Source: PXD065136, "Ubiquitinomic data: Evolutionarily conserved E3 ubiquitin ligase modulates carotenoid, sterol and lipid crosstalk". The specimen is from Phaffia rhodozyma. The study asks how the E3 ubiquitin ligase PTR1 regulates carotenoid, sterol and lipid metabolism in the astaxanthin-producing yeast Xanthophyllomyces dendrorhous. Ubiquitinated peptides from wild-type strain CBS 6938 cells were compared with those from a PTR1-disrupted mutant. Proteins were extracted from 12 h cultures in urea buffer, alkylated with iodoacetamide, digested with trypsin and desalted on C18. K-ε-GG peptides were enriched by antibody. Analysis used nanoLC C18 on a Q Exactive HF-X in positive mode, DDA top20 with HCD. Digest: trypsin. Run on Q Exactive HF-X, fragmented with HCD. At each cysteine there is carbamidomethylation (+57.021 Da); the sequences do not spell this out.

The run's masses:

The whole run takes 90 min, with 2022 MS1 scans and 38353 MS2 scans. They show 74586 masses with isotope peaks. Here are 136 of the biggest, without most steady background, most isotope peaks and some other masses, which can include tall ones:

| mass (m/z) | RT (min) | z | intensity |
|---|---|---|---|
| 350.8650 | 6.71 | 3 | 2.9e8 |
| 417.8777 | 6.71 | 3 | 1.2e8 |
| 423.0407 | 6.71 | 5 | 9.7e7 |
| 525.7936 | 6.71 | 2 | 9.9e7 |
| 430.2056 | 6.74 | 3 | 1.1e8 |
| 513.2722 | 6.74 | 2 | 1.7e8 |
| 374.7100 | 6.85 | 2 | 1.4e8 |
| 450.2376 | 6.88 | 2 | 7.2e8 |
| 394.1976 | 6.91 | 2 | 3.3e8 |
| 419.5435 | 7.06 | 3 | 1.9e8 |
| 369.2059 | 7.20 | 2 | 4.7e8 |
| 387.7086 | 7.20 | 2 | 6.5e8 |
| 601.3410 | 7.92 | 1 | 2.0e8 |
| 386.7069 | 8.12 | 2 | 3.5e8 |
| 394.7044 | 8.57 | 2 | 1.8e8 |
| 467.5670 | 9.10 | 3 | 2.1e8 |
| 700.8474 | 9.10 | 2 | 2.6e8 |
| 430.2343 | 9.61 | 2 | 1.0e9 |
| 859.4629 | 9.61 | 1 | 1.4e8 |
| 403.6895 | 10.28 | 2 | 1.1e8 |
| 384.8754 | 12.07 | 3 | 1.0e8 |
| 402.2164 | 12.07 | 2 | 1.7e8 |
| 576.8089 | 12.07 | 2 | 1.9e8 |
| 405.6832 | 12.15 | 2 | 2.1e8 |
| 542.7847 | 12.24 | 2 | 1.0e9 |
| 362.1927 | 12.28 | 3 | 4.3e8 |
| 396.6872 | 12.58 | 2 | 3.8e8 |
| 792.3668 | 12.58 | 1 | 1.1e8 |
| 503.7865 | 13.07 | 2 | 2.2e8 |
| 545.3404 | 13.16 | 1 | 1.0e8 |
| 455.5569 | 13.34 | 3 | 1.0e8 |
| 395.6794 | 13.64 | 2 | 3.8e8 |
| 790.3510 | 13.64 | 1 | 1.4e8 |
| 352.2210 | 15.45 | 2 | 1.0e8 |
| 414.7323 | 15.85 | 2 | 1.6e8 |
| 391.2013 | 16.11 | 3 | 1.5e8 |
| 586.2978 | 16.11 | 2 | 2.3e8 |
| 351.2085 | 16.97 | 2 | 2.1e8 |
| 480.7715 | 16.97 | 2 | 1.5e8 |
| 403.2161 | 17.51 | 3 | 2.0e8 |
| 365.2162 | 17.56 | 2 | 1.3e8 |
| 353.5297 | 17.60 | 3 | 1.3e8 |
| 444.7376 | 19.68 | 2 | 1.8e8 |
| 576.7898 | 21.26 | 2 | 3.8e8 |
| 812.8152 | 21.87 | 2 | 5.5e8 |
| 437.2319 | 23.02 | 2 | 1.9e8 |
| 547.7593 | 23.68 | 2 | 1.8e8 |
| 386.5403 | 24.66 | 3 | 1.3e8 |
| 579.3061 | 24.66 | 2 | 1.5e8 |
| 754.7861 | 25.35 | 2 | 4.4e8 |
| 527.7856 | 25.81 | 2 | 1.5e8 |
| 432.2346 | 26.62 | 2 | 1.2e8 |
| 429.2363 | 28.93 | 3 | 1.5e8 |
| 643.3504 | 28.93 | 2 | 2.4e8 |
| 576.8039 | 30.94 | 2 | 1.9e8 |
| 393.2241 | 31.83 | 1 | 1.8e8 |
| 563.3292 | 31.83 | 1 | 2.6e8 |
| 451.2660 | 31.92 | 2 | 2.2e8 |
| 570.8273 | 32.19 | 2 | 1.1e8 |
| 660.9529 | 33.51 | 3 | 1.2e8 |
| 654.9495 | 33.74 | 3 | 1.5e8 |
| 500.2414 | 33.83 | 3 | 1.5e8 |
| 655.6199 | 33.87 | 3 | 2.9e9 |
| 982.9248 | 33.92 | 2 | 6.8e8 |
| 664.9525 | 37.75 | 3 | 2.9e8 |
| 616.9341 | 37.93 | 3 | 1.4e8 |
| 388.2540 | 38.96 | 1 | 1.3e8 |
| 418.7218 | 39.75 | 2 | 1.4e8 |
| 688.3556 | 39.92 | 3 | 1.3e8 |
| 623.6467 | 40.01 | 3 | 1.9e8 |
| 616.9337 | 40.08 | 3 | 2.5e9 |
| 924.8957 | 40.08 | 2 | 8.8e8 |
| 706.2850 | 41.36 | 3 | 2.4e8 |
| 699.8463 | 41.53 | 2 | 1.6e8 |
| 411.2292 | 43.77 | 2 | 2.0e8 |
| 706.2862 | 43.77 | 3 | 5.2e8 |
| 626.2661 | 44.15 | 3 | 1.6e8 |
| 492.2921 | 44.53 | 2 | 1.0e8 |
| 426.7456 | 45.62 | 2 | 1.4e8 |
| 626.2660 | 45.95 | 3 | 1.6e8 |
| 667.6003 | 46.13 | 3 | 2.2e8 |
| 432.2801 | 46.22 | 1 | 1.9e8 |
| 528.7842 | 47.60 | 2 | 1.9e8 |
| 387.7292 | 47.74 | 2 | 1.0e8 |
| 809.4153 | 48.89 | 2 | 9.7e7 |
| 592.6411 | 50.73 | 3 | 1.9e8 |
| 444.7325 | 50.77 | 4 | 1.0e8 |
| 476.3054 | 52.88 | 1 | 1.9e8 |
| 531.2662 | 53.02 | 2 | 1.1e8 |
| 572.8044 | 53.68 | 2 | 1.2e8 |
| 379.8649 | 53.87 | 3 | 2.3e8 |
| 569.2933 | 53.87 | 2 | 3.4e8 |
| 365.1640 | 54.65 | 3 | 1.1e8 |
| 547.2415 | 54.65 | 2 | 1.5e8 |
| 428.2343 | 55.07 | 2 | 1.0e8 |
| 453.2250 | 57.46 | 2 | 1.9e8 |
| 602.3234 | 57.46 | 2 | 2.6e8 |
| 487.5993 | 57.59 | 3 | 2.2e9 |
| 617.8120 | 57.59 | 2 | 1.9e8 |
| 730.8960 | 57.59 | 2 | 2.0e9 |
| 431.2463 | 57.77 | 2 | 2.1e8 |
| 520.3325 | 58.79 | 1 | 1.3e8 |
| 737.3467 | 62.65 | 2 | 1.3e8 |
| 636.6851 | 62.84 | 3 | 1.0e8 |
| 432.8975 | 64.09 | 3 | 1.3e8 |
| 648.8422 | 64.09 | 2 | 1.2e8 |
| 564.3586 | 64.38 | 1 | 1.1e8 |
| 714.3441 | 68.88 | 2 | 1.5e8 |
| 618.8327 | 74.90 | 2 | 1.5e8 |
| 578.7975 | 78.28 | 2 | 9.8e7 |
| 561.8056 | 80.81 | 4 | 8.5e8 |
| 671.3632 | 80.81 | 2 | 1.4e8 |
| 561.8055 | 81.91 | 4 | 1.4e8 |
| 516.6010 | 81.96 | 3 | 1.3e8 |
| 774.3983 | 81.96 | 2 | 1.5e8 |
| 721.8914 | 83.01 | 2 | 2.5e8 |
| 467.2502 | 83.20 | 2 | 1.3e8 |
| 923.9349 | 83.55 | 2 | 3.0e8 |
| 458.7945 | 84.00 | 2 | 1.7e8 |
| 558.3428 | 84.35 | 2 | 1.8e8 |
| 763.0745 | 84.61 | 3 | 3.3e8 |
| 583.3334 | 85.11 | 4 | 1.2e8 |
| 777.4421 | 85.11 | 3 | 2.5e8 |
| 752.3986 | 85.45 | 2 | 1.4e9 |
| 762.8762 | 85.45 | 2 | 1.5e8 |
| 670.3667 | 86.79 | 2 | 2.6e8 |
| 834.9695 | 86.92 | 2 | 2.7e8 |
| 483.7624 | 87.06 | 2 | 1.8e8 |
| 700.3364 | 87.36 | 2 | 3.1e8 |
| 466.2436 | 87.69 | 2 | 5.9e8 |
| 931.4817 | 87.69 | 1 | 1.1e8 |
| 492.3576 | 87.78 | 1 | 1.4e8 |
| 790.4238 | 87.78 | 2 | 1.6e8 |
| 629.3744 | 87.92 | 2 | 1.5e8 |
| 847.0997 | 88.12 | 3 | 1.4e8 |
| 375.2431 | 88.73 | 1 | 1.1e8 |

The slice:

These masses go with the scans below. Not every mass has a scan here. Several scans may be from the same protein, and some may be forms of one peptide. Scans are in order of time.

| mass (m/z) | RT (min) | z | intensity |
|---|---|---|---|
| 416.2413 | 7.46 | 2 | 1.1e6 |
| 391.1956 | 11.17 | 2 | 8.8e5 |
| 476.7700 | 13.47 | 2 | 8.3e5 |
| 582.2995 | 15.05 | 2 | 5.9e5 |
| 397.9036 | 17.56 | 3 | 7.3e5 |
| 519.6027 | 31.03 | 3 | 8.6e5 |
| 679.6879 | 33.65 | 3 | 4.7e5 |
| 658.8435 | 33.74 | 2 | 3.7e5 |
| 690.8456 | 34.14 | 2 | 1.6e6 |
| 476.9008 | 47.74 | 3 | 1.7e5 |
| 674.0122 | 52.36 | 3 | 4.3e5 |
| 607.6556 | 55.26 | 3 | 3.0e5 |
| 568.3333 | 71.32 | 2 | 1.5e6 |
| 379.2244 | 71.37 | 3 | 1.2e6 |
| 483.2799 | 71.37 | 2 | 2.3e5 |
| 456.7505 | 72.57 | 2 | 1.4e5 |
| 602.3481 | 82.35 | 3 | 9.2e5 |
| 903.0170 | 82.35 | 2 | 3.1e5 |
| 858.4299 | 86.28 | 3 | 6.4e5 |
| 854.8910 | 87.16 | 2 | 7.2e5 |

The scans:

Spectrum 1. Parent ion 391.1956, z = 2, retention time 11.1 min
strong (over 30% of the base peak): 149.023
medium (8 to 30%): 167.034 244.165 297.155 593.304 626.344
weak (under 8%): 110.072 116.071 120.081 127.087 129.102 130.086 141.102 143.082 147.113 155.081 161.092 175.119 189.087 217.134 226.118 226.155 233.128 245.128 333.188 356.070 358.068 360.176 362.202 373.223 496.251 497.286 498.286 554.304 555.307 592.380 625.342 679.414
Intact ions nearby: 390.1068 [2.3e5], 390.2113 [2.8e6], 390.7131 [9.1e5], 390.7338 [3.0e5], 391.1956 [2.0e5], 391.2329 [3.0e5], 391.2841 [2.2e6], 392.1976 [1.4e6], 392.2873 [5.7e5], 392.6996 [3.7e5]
Peaks accounted for: 161.092 -> a2; 175.119 -> y1; 189.087 -> b2; 297.155 -> y5^2; 333.188 -> y3; 496.251 -> y4; 593.304 -> y5
Interpretation: TSPYGTR
Certainty: 95%

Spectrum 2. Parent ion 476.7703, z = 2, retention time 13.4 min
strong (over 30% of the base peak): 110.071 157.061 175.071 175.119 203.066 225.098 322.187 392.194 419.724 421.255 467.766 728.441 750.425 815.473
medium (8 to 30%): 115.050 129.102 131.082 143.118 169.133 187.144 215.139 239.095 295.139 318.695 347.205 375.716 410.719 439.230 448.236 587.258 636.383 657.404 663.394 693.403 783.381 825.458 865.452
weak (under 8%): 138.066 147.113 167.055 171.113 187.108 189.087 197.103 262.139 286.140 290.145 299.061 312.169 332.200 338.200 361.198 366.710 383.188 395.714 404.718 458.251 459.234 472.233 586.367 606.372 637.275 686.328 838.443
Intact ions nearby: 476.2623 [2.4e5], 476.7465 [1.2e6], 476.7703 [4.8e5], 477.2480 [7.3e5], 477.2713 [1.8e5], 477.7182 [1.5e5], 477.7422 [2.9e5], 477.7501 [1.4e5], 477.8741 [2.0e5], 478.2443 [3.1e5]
Peaks accounted for: 110.071 -> imm H; 175.119 -> y1; 197.103 -> a2; 225.098 -> b2; 467.766 -> p-H2O^2; 586.367 -> y5; 657.404 -> y6; 728.441 -> y7; 815.473 -> y8
Interpretation: HSAAVNVVR
Certainty: 99%

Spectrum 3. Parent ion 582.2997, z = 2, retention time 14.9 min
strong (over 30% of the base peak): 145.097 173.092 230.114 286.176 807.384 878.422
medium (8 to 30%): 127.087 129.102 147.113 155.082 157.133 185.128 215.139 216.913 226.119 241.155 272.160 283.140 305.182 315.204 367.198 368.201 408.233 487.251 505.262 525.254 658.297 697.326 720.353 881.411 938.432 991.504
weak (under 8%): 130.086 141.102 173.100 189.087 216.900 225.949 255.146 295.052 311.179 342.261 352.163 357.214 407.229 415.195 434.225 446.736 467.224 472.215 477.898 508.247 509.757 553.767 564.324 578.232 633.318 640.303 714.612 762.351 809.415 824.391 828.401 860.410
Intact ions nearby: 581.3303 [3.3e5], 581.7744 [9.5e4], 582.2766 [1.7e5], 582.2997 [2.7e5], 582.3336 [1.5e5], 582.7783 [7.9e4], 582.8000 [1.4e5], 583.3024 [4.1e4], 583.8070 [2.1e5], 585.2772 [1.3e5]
Peaks accounted for: 129.102 -> y1-H2O; 130.086 -> y1-NH3; 145.097 -> a2; 147.113 -> y1; 155.082 -> b2-H2O; 157.133 -> internal AL-CO; 173.092 -> b2; 185.128 -> internal AL; 272.160 -> internal LAS; 286.176 -> b3; 305.182 -> y3; 352.163 -> y7-NH3^2; 357.214 -> b4; 434.225 -> y4; 487.251 -> y5-H2O; 505.262 -> y5; 633.318 -> y6; 720.353 -> y7; 807.384 -> y8; 860.410 -> y9-H2O; 878.422 -> y9; 991.504 -> y10
Interpretation: TALASSQAESAK
Certainty: 99%

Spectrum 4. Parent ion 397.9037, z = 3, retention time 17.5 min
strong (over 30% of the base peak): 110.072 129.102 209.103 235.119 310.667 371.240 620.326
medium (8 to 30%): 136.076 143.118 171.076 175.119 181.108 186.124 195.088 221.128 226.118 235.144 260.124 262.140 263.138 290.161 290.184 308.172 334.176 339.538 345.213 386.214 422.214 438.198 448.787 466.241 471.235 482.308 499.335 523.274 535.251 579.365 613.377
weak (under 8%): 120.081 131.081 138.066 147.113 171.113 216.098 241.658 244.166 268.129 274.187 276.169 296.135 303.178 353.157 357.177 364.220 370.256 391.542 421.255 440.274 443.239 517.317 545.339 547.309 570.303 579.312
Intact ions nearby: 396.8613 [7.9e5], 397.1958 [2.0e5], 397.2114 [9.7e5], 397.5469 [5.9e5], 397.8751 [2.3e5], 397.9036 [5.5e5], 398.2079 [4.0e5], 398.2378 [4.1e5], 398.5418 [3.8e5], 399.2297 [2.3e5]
Peaks accounted for: 110.072 -> imm H; 131.081 -> a2; 175.119 -> y1; 186.124 -> y3^2; 241.658 -> y4-NH3^2; 274.187 -> y2; 296.135 -> b3; 308.172 -> internal HGL; 345.213 -> y9^3; 353.157 -> b4; 364.220 -> y10^3; 371.240 -> y3; 421.255 -> internal HGLL; 440.274 -> y8-NH3^2; 448.787 -> y8^2; 466.241 -> b5; 482.308 -> y4-NH3; 499.335 -> y4; 517.317 -> y9^2; 613.377 -> y5
Interpretation: TGHGLLNKPVR
Certainty: 99%

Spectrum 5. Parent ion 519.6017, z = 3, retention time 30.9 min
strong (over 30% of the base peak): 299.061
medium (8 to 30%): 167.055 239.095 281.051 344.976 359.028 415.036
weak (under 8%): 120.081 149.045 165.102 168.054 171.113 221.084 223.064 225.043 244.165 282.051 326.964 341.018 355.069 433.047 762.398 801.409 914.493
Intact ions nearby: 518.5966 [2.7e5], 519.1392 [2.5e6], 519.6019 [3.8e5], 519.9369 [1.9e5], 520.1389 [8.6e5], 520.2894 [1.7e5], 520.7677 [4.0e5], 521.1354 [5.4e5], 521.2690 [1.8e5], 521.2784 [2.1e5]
Peaks accounted for: 171.113 -> b2; 244.165 -> y2; 801.409 -> y6; 914.493 -> y7
Interpretation: IGSADAQLGEK[+114.0429]EPK
Certainty: 75%
Close rivals: IGSADAQLGEKEPK[+114.0429], 15%

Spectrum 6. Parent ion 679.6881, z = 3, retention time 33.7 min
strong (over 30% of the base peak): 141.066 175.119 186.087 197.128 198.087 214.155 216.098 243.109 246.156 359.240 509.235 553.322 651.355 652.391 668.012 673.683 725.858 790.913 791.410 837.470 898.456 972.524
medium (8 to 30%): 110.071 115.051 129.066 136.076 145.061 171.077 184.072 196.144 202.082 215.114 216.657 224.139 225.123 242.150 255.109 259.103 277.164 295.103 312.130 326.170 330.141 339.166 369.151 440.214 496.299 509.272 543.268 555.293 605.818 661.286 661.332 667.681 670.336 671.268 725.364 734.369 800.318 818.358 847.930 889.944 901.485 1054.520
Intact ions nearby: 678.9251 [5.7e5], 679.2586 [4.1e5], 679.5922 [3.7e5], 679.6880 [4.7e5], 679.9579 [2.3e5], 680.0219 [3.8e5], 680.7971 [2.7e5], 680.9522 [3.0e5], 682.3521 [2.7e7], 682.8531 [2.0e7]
Peaks accounted for: 110.071 -> imm H; 175.119 -> y1; 214.155 -> a2; 224.139 -> b2-H2O; 225.123 -> b2-NH3; 242.150 -> b2; 326.170 -> b3-NH3; 440.214 -> b4-NH3; 555.293 -> y8^2; 605.818 -> y9^2; 661.332 -> y10-H2O^2; 670.336 -> y10^2; 673.683 -> p-H2O^3; 725.364 -> y11-H2O^2; 725.858 -> y11-NH3^2; 734.369 -> y11^2; 790.913 -> y12^2; 791.410 -> y12^2+i; 847.930 -> y13^2; 889.944 -> y14-NH3^2; 898.456 -> y14^2; 901.485 -> y6; 972.524 -> y7
Interpretation: QLTNLQETHANEK[+114.0429]QLR
Certainty: 99%

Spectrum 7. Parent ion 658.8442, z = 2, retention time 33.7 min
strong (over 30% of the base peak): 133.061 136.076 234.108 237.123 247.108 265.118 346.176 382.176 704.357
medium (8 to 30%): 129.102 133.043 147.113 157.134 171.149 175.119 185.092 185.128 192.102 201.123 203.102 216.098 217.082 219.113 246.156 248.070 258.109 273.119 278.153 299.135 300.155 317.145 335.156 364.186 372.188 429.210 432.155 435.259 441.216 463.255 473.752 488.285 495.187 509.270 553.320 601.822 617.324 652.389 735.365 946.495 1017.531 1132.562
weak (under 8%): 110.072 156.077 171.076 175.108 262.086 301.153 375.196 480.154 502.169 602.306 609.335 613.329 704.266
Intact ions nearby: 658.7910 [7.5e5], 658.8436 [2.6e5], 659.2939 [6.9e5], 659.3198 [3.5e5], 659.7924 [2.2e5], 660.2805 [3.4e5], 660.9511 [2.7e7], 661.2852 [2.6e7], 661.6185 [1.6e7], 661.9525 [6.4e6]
Peaks accounted for: 157.134 -> a2; 175.119 -> y1; 185.128 -> b2; 246.156 -> y2; 258.109 -> internal ADA; 300.155 -> b3; 375.196 -> y3; 429.210 -> internal DAK[+114.0429]; 473.752 -> y7^2; 488.285 -> y4; 509.270 -> y8^2; 602.306 -> y10^2; 613.329 -> b5; 617.324 -> y5; 704.357 -> y6; 946.495 -> y7; 1017.531 -> y8; 1132.562 -> y9
Interpretation: LADAK[+114.0429]SELEAR
Certainty: 99%

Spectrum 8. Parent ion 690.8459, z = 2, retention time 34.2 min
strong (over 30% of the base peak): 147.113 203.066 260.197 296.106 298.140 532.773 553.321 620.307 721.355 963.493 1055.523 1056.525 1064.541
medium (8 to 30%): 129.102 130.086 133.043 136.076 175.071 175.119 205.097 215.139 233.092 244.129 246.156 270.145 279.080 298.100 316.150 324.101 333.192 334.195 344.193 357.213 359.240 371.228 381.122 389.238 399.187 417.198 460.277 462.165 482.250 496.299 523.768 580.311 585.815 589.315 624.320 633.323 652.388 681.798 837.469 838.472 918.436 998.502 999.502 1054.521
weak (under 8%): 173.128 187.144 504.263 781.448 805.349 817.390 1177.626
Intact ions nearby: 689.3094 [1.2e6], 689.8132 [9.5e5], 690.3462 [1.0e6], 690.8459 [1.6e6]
Peaks accounted for: no assignments
Interpretation: not identified

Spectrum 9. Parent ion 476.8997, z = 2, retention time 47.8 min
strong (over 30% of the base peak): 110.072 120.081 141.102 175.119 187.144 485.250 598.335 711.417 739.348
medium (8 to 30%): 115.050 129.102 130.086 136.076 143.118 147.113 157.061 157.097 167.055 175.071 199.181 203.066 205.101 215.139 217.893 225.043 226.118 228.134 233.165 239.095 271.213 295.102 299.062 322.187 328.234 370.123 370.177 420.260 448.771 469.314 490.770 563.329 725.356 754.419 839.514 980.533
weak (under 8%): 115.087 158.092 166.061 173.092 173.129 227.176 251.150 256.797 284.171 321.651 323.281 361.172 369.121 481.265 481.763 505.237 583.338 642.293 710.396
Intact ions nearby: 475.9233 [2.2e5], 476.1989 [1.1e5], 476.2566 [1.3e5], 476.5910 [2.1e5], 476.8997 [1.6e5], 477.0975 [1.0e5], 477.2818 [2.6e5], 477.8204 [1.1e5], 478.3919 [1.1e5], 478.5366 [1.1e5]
Peaks accounted for: no assignments
Interpretation: no peptide assigned

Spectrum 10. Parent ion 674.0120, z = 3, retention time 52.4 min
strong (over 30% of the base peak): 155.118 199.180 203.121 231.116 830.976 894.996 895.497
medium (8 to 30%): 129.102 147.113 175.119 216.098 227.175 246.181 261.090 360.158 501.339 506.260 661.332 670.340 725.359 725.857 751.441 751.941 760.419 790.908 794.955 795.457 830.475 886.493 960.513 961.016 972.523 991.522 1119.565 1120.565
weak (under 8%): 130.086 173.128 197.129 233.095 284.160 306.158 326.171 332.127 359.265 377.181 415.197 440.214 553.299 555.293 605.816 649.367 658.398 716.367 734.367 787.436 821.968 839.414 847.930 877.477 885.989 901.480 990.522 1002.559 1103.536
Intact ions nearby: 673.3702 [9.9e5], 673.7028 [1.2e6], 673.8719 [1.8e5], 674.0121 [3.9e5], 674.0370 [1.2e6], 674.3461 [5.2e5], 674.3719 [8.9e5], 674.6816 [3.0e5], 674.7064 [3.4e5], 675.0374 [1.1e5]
Against scan 6, this peptide measures about 17.03 Da lighter. Recurring here: that scan's y6, y7, y8^2, y9^2, y10^2, y11^2, y12^2 and y13^2.
Peaks accounted for: 175.119 -> y1; 197.129 -> a2; 326.171 -> b3; 440.214 -> b4; 553.299 -> b5; 555.293 -> y8^2; 605.816 -> y9^2; 658.398 -> y4; 661.332 -> y10-H2O^2; 670.340 -> y10^2; 725.359 -> y11-H2O^2; 725.857 -> y11-NH3^2; 734.367 -> y11^2; 787.436 -> y5; 790.908 -> y12^2; 839.414 -> y13-NH3^2; 847.930 -> y13^2; 901.480 -> y6; 972.523 -> y7
Interpretation: [-17.0265]-QLTNLQETHANEK[+114.0429]QLR
Certainty: 99%

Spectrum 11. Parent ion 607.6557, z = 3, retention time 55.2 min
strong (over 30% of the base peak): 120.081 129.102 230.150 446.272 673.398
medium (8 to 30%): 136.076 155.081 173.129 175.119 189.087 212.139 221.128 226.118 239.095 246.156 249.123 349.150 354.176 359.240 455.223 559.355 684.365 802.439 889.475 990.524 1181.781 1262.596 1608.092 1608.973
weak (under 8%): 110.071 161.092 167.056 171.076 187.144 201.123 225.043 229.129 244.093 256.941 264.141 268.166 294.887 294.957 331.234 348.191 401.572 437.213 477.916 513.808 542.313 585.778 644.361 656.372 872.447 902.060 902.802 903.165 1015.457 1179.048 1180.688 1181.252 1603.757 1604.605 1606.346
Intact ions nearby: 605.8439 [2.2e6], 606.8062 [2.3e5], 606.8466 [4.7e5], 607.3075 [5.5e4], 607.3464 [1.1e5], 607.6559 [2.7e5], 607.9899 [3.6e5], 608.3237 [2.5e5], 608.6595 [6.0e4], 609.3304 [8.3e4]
Peaks accounted for: 120.081 -> imm F; 161.092 -> internal TS-CO; 171.076 -> internal TS-H2O; 173.129 -> internal IS-CO; 175.119 -> y1; 189.087 -> internal TS; 201.123 -> internal IS; 212.139 -> b2-H2O; 221.128 -> internal TF-CO; 226.118 -> internal PQ; 229.129 -> y2-NH3; 230.150 -> b2; 244.093 -> internal EN; 246.156 -> y2; 249.123 -> internal TF; 354.176 -> internal PQQ; 359.240 -> y3; 446.272 -> y4; 455.223 -> internal PQQT; 559.355 -> y5; 656.372 -> y6-NH3; 673.398 -> y6; 684.365 -> b6; 802.439 -> y7; 872.447 -> y8-NH3; 889.475 -> y8; 990.524 -> y9; 1262.596 -> b11
Interpretation: TKPQQTFTSENISLAR
Certainty: 98%

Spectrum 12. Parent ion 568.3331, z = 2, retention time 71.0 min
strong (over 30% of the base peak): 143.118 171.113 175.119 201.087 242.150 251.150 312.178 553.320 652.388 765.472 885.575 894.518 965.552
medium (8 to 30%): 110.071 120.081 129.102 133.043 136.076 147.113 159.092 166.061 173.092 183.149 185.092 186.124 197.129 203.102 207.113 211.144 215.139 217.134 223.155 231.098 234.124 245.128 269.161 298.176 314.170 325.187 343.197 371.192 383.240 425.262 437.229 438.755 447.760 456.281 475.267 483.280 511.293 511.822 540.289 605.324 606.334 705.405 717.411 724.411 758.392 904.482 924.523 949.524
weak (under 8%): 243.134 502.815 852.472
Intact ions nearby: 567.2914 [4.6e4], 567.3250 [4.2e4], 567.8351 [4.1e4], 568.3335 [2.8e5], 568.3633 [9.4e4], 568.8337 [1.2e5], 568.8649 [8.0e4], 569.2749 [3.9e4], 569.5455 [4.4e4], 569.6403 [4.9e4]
Peaks accounted for: 110.071 -> imm H; 143.118 -> a2; 171.113 -> b2; 173.092 -> internal AE-CO; 175.119 -> y1; 201.087 -> internal AE; 215.139 -> internal EL-CO; 223.155 -> internal LH-CO; 242.150 -> b3; 243.134 -> internal EL; 251.150 -> internal LH; 312.178 -> y2; 314.170 -> internal LAE; 343.197 -> a4; 371.192 -> b4; 383.240 -> y6^2; 425.262 -> y3; 438.755 -> y7-H2O^2; 447.760 -> y7^2; 483.280 -> y8^2; 553.320 -> y4; 652.388 -> y5; 765.472 -> y6; 894.518 -> y7; 965.552 -> y8
Interpretation: GLAELVQLHR
Certainty: 99%

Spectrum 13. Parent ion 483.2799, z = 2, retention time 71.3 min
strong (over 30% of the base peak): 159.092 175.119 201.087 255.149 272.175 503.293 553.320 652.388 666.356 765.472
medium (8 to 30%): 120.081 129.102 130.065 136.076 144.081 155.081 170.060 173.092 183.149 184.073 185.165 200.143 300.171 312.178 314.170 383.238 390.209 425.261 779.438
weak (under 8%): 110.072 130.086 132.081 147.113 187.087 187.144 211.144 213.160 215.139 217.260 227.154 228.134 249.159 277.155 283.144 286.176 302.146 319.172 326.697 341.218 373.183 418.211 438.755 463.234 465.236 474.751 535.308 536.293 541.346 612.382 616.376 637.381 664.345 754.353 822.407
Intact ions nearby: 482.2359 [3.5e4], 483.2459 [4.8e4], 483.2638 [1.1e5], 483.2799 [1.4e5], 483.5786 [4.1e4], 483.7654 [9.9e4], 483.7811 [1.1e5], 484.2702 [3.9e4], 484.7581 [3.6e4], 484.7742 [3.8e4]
Against scan 12, this peptide measures about 170.11 Da lighter. The peaks in common include scan 12's y1, y2, y3, y4, y5, y6 and y6^2. Moved by the same mass: that scan's b4 to 201.087 (b2 here).
Peaks accounted for: 110.072 -> imm H; 173.092 -> a2; 175.119 -> y1; 201.087 -> b2; 286.176 -> a3; 312.178 -> y2; 314.170 -> b3; 326.697 -> y5^2; 341.218 -> internal LVQ; 383.238 -> y6^2; 425.261 -> y3; 438.755 -> y7-H2O^2; 535.308 -> y4-H2O; 536.293 -> y4-NH3; 553.320 -> y4; 652.388 -> y5; 765.472 -> y6
Interpretation: AELVQLHR
Certainty: 99%

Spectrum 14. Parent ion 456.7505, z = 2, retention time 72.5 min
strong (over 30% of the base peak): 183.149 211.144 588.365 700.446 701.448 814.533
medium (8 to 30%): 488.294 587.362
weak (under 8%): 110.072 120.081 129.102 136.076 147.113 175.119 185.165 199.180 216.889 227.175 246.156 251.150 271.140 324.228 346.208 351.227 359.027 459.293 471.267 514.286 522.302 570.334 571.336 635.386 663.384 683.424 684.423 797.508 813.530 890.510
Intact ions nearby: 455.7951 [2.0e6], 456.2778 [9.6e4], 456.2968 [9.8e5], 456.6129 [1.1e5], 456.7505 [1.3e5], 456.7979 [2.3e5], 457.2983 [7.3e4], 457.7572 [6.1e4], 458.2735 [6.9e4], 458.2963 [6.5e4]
Peaks accounted for: 120.081 -> imm F; 136.076 -> imm Y; 175.119 -> y1; 522.302 -> y4; 635.386 -> y5
Interpretation: YNLFLSR
Certainty: 90%

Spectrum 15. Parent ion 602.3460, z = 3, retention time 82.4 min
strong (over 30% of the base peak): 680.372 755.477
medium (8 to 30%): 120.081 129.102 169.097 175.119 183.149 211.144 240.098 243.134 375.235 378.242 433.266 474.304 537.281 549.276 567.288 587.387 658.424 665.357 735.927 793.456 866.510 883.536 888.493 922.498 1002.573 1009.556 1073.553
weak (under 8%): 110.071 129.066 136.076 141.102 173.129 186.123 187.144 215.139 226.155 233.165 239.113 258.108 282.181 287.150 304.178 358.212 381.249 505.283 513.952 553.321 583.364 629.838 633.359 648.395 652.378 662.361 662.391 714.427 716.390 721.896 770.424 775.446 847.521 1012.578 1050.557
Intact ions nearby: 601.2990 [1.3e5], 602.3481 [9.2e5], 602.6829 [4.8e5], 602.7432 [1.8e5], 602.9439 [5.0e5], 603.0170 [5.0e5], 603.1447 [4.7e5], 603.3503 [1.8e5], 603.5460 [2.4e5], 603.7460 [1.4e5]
Peaks accounted for: 110.071 -> imm H; 129.066 -> internal GA; 141.102 -> internal PA-CO; 169.097 -> internal PA; 175.119 -> y1; 215.139 -> internal LE-CO; 239.113 -> b2; 240.098 -> internal EQ-H2O; 243.134 -> internal LE; 258.108 -> internal EQ; 282.181 -> internal PAL; 358.212 -> y3-NH3; 375.235 -> y3; 378.242 -> y7^2; 381.249 -> internal PALV; 433.266 -> y8-H2O^2; 474.304 -> y4; 549.276 -> b6-H2O; 567.288 -> b6; 587.387 -> y5; 652.378 -> a7; 658.424 -> y6; 662.361 -> b7-H2O; 680.372 -> b7; 755.477 -> y7; 775.446 -> b8-H2O; 793.456 -> b8; 866.510 -> y8-NH3; 883.536 -> y8; 922.498 -> b9; 1012.578 -> y9; 1050.557 -> b10
Interpretation: THGASLLLEQPALVVTR
Certainty: 99%
Likely co-fragmented peptide: FRPLSLSSPKPLFPIAGKPM[+15.9949]IYHQIR [z=5] - 304.178 -> b2; 553.321 -> y4; 714.427 -> b6; 888.493 -> b8; 1073.553 -> y8

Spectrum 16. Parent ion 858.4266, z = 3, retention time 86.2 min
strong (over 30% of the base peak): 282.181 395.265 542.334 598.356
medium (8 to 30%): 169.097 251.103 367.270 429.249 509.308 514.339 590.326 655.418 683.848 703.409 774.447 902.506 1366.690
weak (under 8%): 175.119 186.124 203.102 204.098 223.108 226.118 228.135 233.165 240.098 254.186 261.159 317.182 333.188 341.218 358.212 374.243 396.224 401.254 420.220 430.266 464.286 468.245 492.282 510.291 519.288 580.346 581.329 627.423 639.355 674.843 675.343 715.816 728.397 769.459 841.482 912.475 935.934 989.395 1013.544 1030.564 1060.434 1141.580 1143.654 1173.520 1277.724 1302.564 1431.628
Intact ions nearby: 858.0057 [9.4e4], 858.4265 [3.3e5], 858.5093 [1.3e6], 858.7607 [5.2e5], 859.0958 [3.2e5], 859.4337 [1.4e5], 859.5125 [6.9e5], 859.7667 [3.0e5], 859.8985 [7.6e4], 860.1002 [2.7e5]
Peaks accounted for: 175.119 -> y1; 203.102 -> b2; 333.188 -> y3; 420.220 -> y4; 519.288 -> y5; 590.326 -> y6; 703.409 -> y7; 715.816 -> b13^2; 774.447 -> y8; 902.506 -> y9; 935.934 -> b17^2; 989.395 -> b9; 1013.544 -> y10-NH3; 1030.564 -> y10; 1060.434 -> b10; 1143.654 -> y11; 1173.520 -> b11; 1302.564 -> b12
Interpretation: TTSTDSHMQALEQLQQALAVSGTR
Certainty: 99%

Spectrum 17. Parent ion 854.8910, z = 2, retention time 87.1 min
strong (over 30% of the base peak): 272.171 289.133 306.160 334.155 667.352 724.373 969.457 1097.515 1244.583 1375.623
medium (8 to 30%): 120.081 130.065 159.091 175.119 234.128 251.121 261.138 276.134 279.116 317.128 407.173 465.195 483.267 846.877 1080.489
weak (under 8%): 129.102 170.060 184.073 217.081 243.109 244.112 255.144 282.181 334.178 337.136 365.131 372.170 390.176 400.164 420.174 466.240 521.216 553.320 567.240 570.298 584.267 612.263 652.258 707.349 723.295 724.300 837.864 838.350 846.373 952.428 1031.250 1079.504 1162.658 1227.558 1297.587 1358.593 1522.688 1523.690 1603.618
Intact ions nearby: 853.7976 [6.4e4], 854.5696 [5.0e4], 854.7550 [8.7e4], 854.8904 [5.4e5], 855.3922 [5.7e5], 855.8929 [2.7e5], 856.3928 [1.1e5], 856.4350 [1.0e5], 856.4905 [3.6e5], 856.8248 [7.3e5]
Peaks accounted for: 120.081 -> imm F; 159.091 -> imm W; 175.119 -> y1; 243.109 -> internal QN; 251.121 -> internal FM-CO; 255.144 -> y2-NH3; 272.171 -> y2; 276.134 -> internal FQ; 279.116 -> internal FM; 306.160 -> a2; 334.155 -> b2; 390.176 -> internal FQN; 400.164 -> internal NMGP; 407.173 -> internal MFQ; 465.195 -> b3; 466.240 -> y4-NH3; 483.267 -> y4; 521.216 -> internal MFQN; 570.298 -> y5; 584.267 -> a4; 612.263 -> b4; 667.352 -> y6; 707.349 -> y7-NH3; 723.295 -> b5-NH3; 724.373 -> y7; 846.373 -> p-NH3^2; 846.877 -> p-NH3^2+i; 952.428 -> y9-NH3; 969.457 -> y9; 1079.504 -> y10-H2O; 1080.489 -> y10-NH3; 1097.515 -> y10; 1227.558 -> y11-NH3; 1244.583 -> y11; 1358.593 -> y12-NH3; 1375.623 -> y12; 1522.688 -> y13; 1523.690 -> y13+i
Interpretation: WFMFQNMGPSPNPR
Certainty: 99%

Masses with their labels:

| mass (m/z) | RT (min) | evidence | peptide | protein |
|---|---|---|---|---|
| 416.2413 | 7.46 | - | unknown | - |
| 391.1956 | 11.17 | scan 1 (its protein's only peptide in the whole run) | TSPYGTR | R3H domain-containing protein (A0A0F7SGH6) (rests on one peptide) |
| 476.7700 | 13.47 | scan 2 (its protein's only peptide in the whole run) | HSAAVNVVR | Chromatin assembly complex 1 subunit B/CAC2 (Contains WD40 repeats) (A0A0F7SIH8) (rests on one peptide) |
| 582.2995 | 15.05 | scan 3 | TALASSQAESAK | Kelch repeat-containing proteins (A0A0F7SWA7) |
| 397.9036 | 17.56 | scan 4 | TGHGLLNKPVR | Mitochondrial protein Pet127 (A0A0F7SNC6) |
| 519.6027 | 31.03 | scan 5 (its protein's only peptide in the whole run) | IGSADAQLGEK[+114.0429]EPK (site uncertain) | Synaptic vesicle transporter SVOP and related transporters (Major facilitator superfamily) (A0A0F7SZ66) (rests on one peptide) |
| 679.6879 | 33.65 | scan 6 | QLTNLQETHANEK[+114.0429]QLR | Kelch repeat-containing proteins (A0A0F7SWA7) |
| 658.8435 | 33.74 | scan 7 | LADAK[+114.0429]SELEAR | Kelch repeat-containing proteins (A0A0F7SWA7) |
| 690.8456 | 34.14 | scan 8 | unknown | - |
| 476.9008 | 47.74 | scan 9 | unknown | - |
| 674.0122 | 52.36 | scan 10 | [-17.0265]-QLTNLQETHANEK[+114.0429]QLR | Kelch repeat-containing proteins (A0A0F7SWA7) |
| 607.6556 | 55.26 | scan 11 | TKPQQTFTSENISLAR | Mitochondrial protein Pet127 (A0A0F7SNC6) |
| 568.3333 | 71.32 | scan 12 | GLAELVQLHR | Kelch repeat-containing proteins (A0A0F7SWA7) |
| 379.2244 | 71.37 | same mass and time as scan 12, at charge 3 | GLAELVQLHR | Kelch repeat-containing proteins (A0A0F7SWA7) |
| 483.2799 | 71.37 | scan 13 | AELVQLHR | Kelch repeat-containing proteins (A0A0F7SWA7) |
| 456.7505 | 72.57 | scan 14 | YNLFLSR | Phospholipid scramblase (A0A0F7ST49) |
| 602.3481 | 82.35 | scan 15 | THGASLLLEQPALVVTR | Phospholipid scramblase (A0A0F7ST49) |
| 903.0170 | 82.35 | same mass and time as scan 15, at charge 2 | THGASLLLEQPALVVTR | Phospholipid scramblase (A0A0F7ST49) |
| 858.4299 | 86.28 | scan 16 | TTSTDSHMQALEQLQQALAVSGTR | Kelch repeat-containing proteins (A0A0F7SWA7) |
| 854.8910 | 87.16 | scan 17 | WFMFQNMGPSPNPR | Kelch repeat-containing proteins (A0A0F7SWA7) |

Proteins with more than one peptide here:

- Scans 3, 6, 7, 10, 12, 13, 16 and 17: 7 peptides of Kelch repeat-containing proteins (A0A0F7SWA7, Phaffia rhodozyma). These scans cover residues 435-448, 923-938, 1012-1035, 1057-1067, 1102-1111 and 1182-1193 of its 1580 residues.
- Scans 4 and 11: 2 peptides of Mitochondrial protein Pet127 (A0A0F7SNC6, Phaffia rhodozyma). These scans cover residues 254-269 and 1013-1023 of its 1103 residues.
- Scans 14 and 15: 2 peptides of Phospholipid scramblase (A0A0F7ST49, Phaffia rhodozyma). These scans cover residues 112-128 and 233-239 of its 487 residues.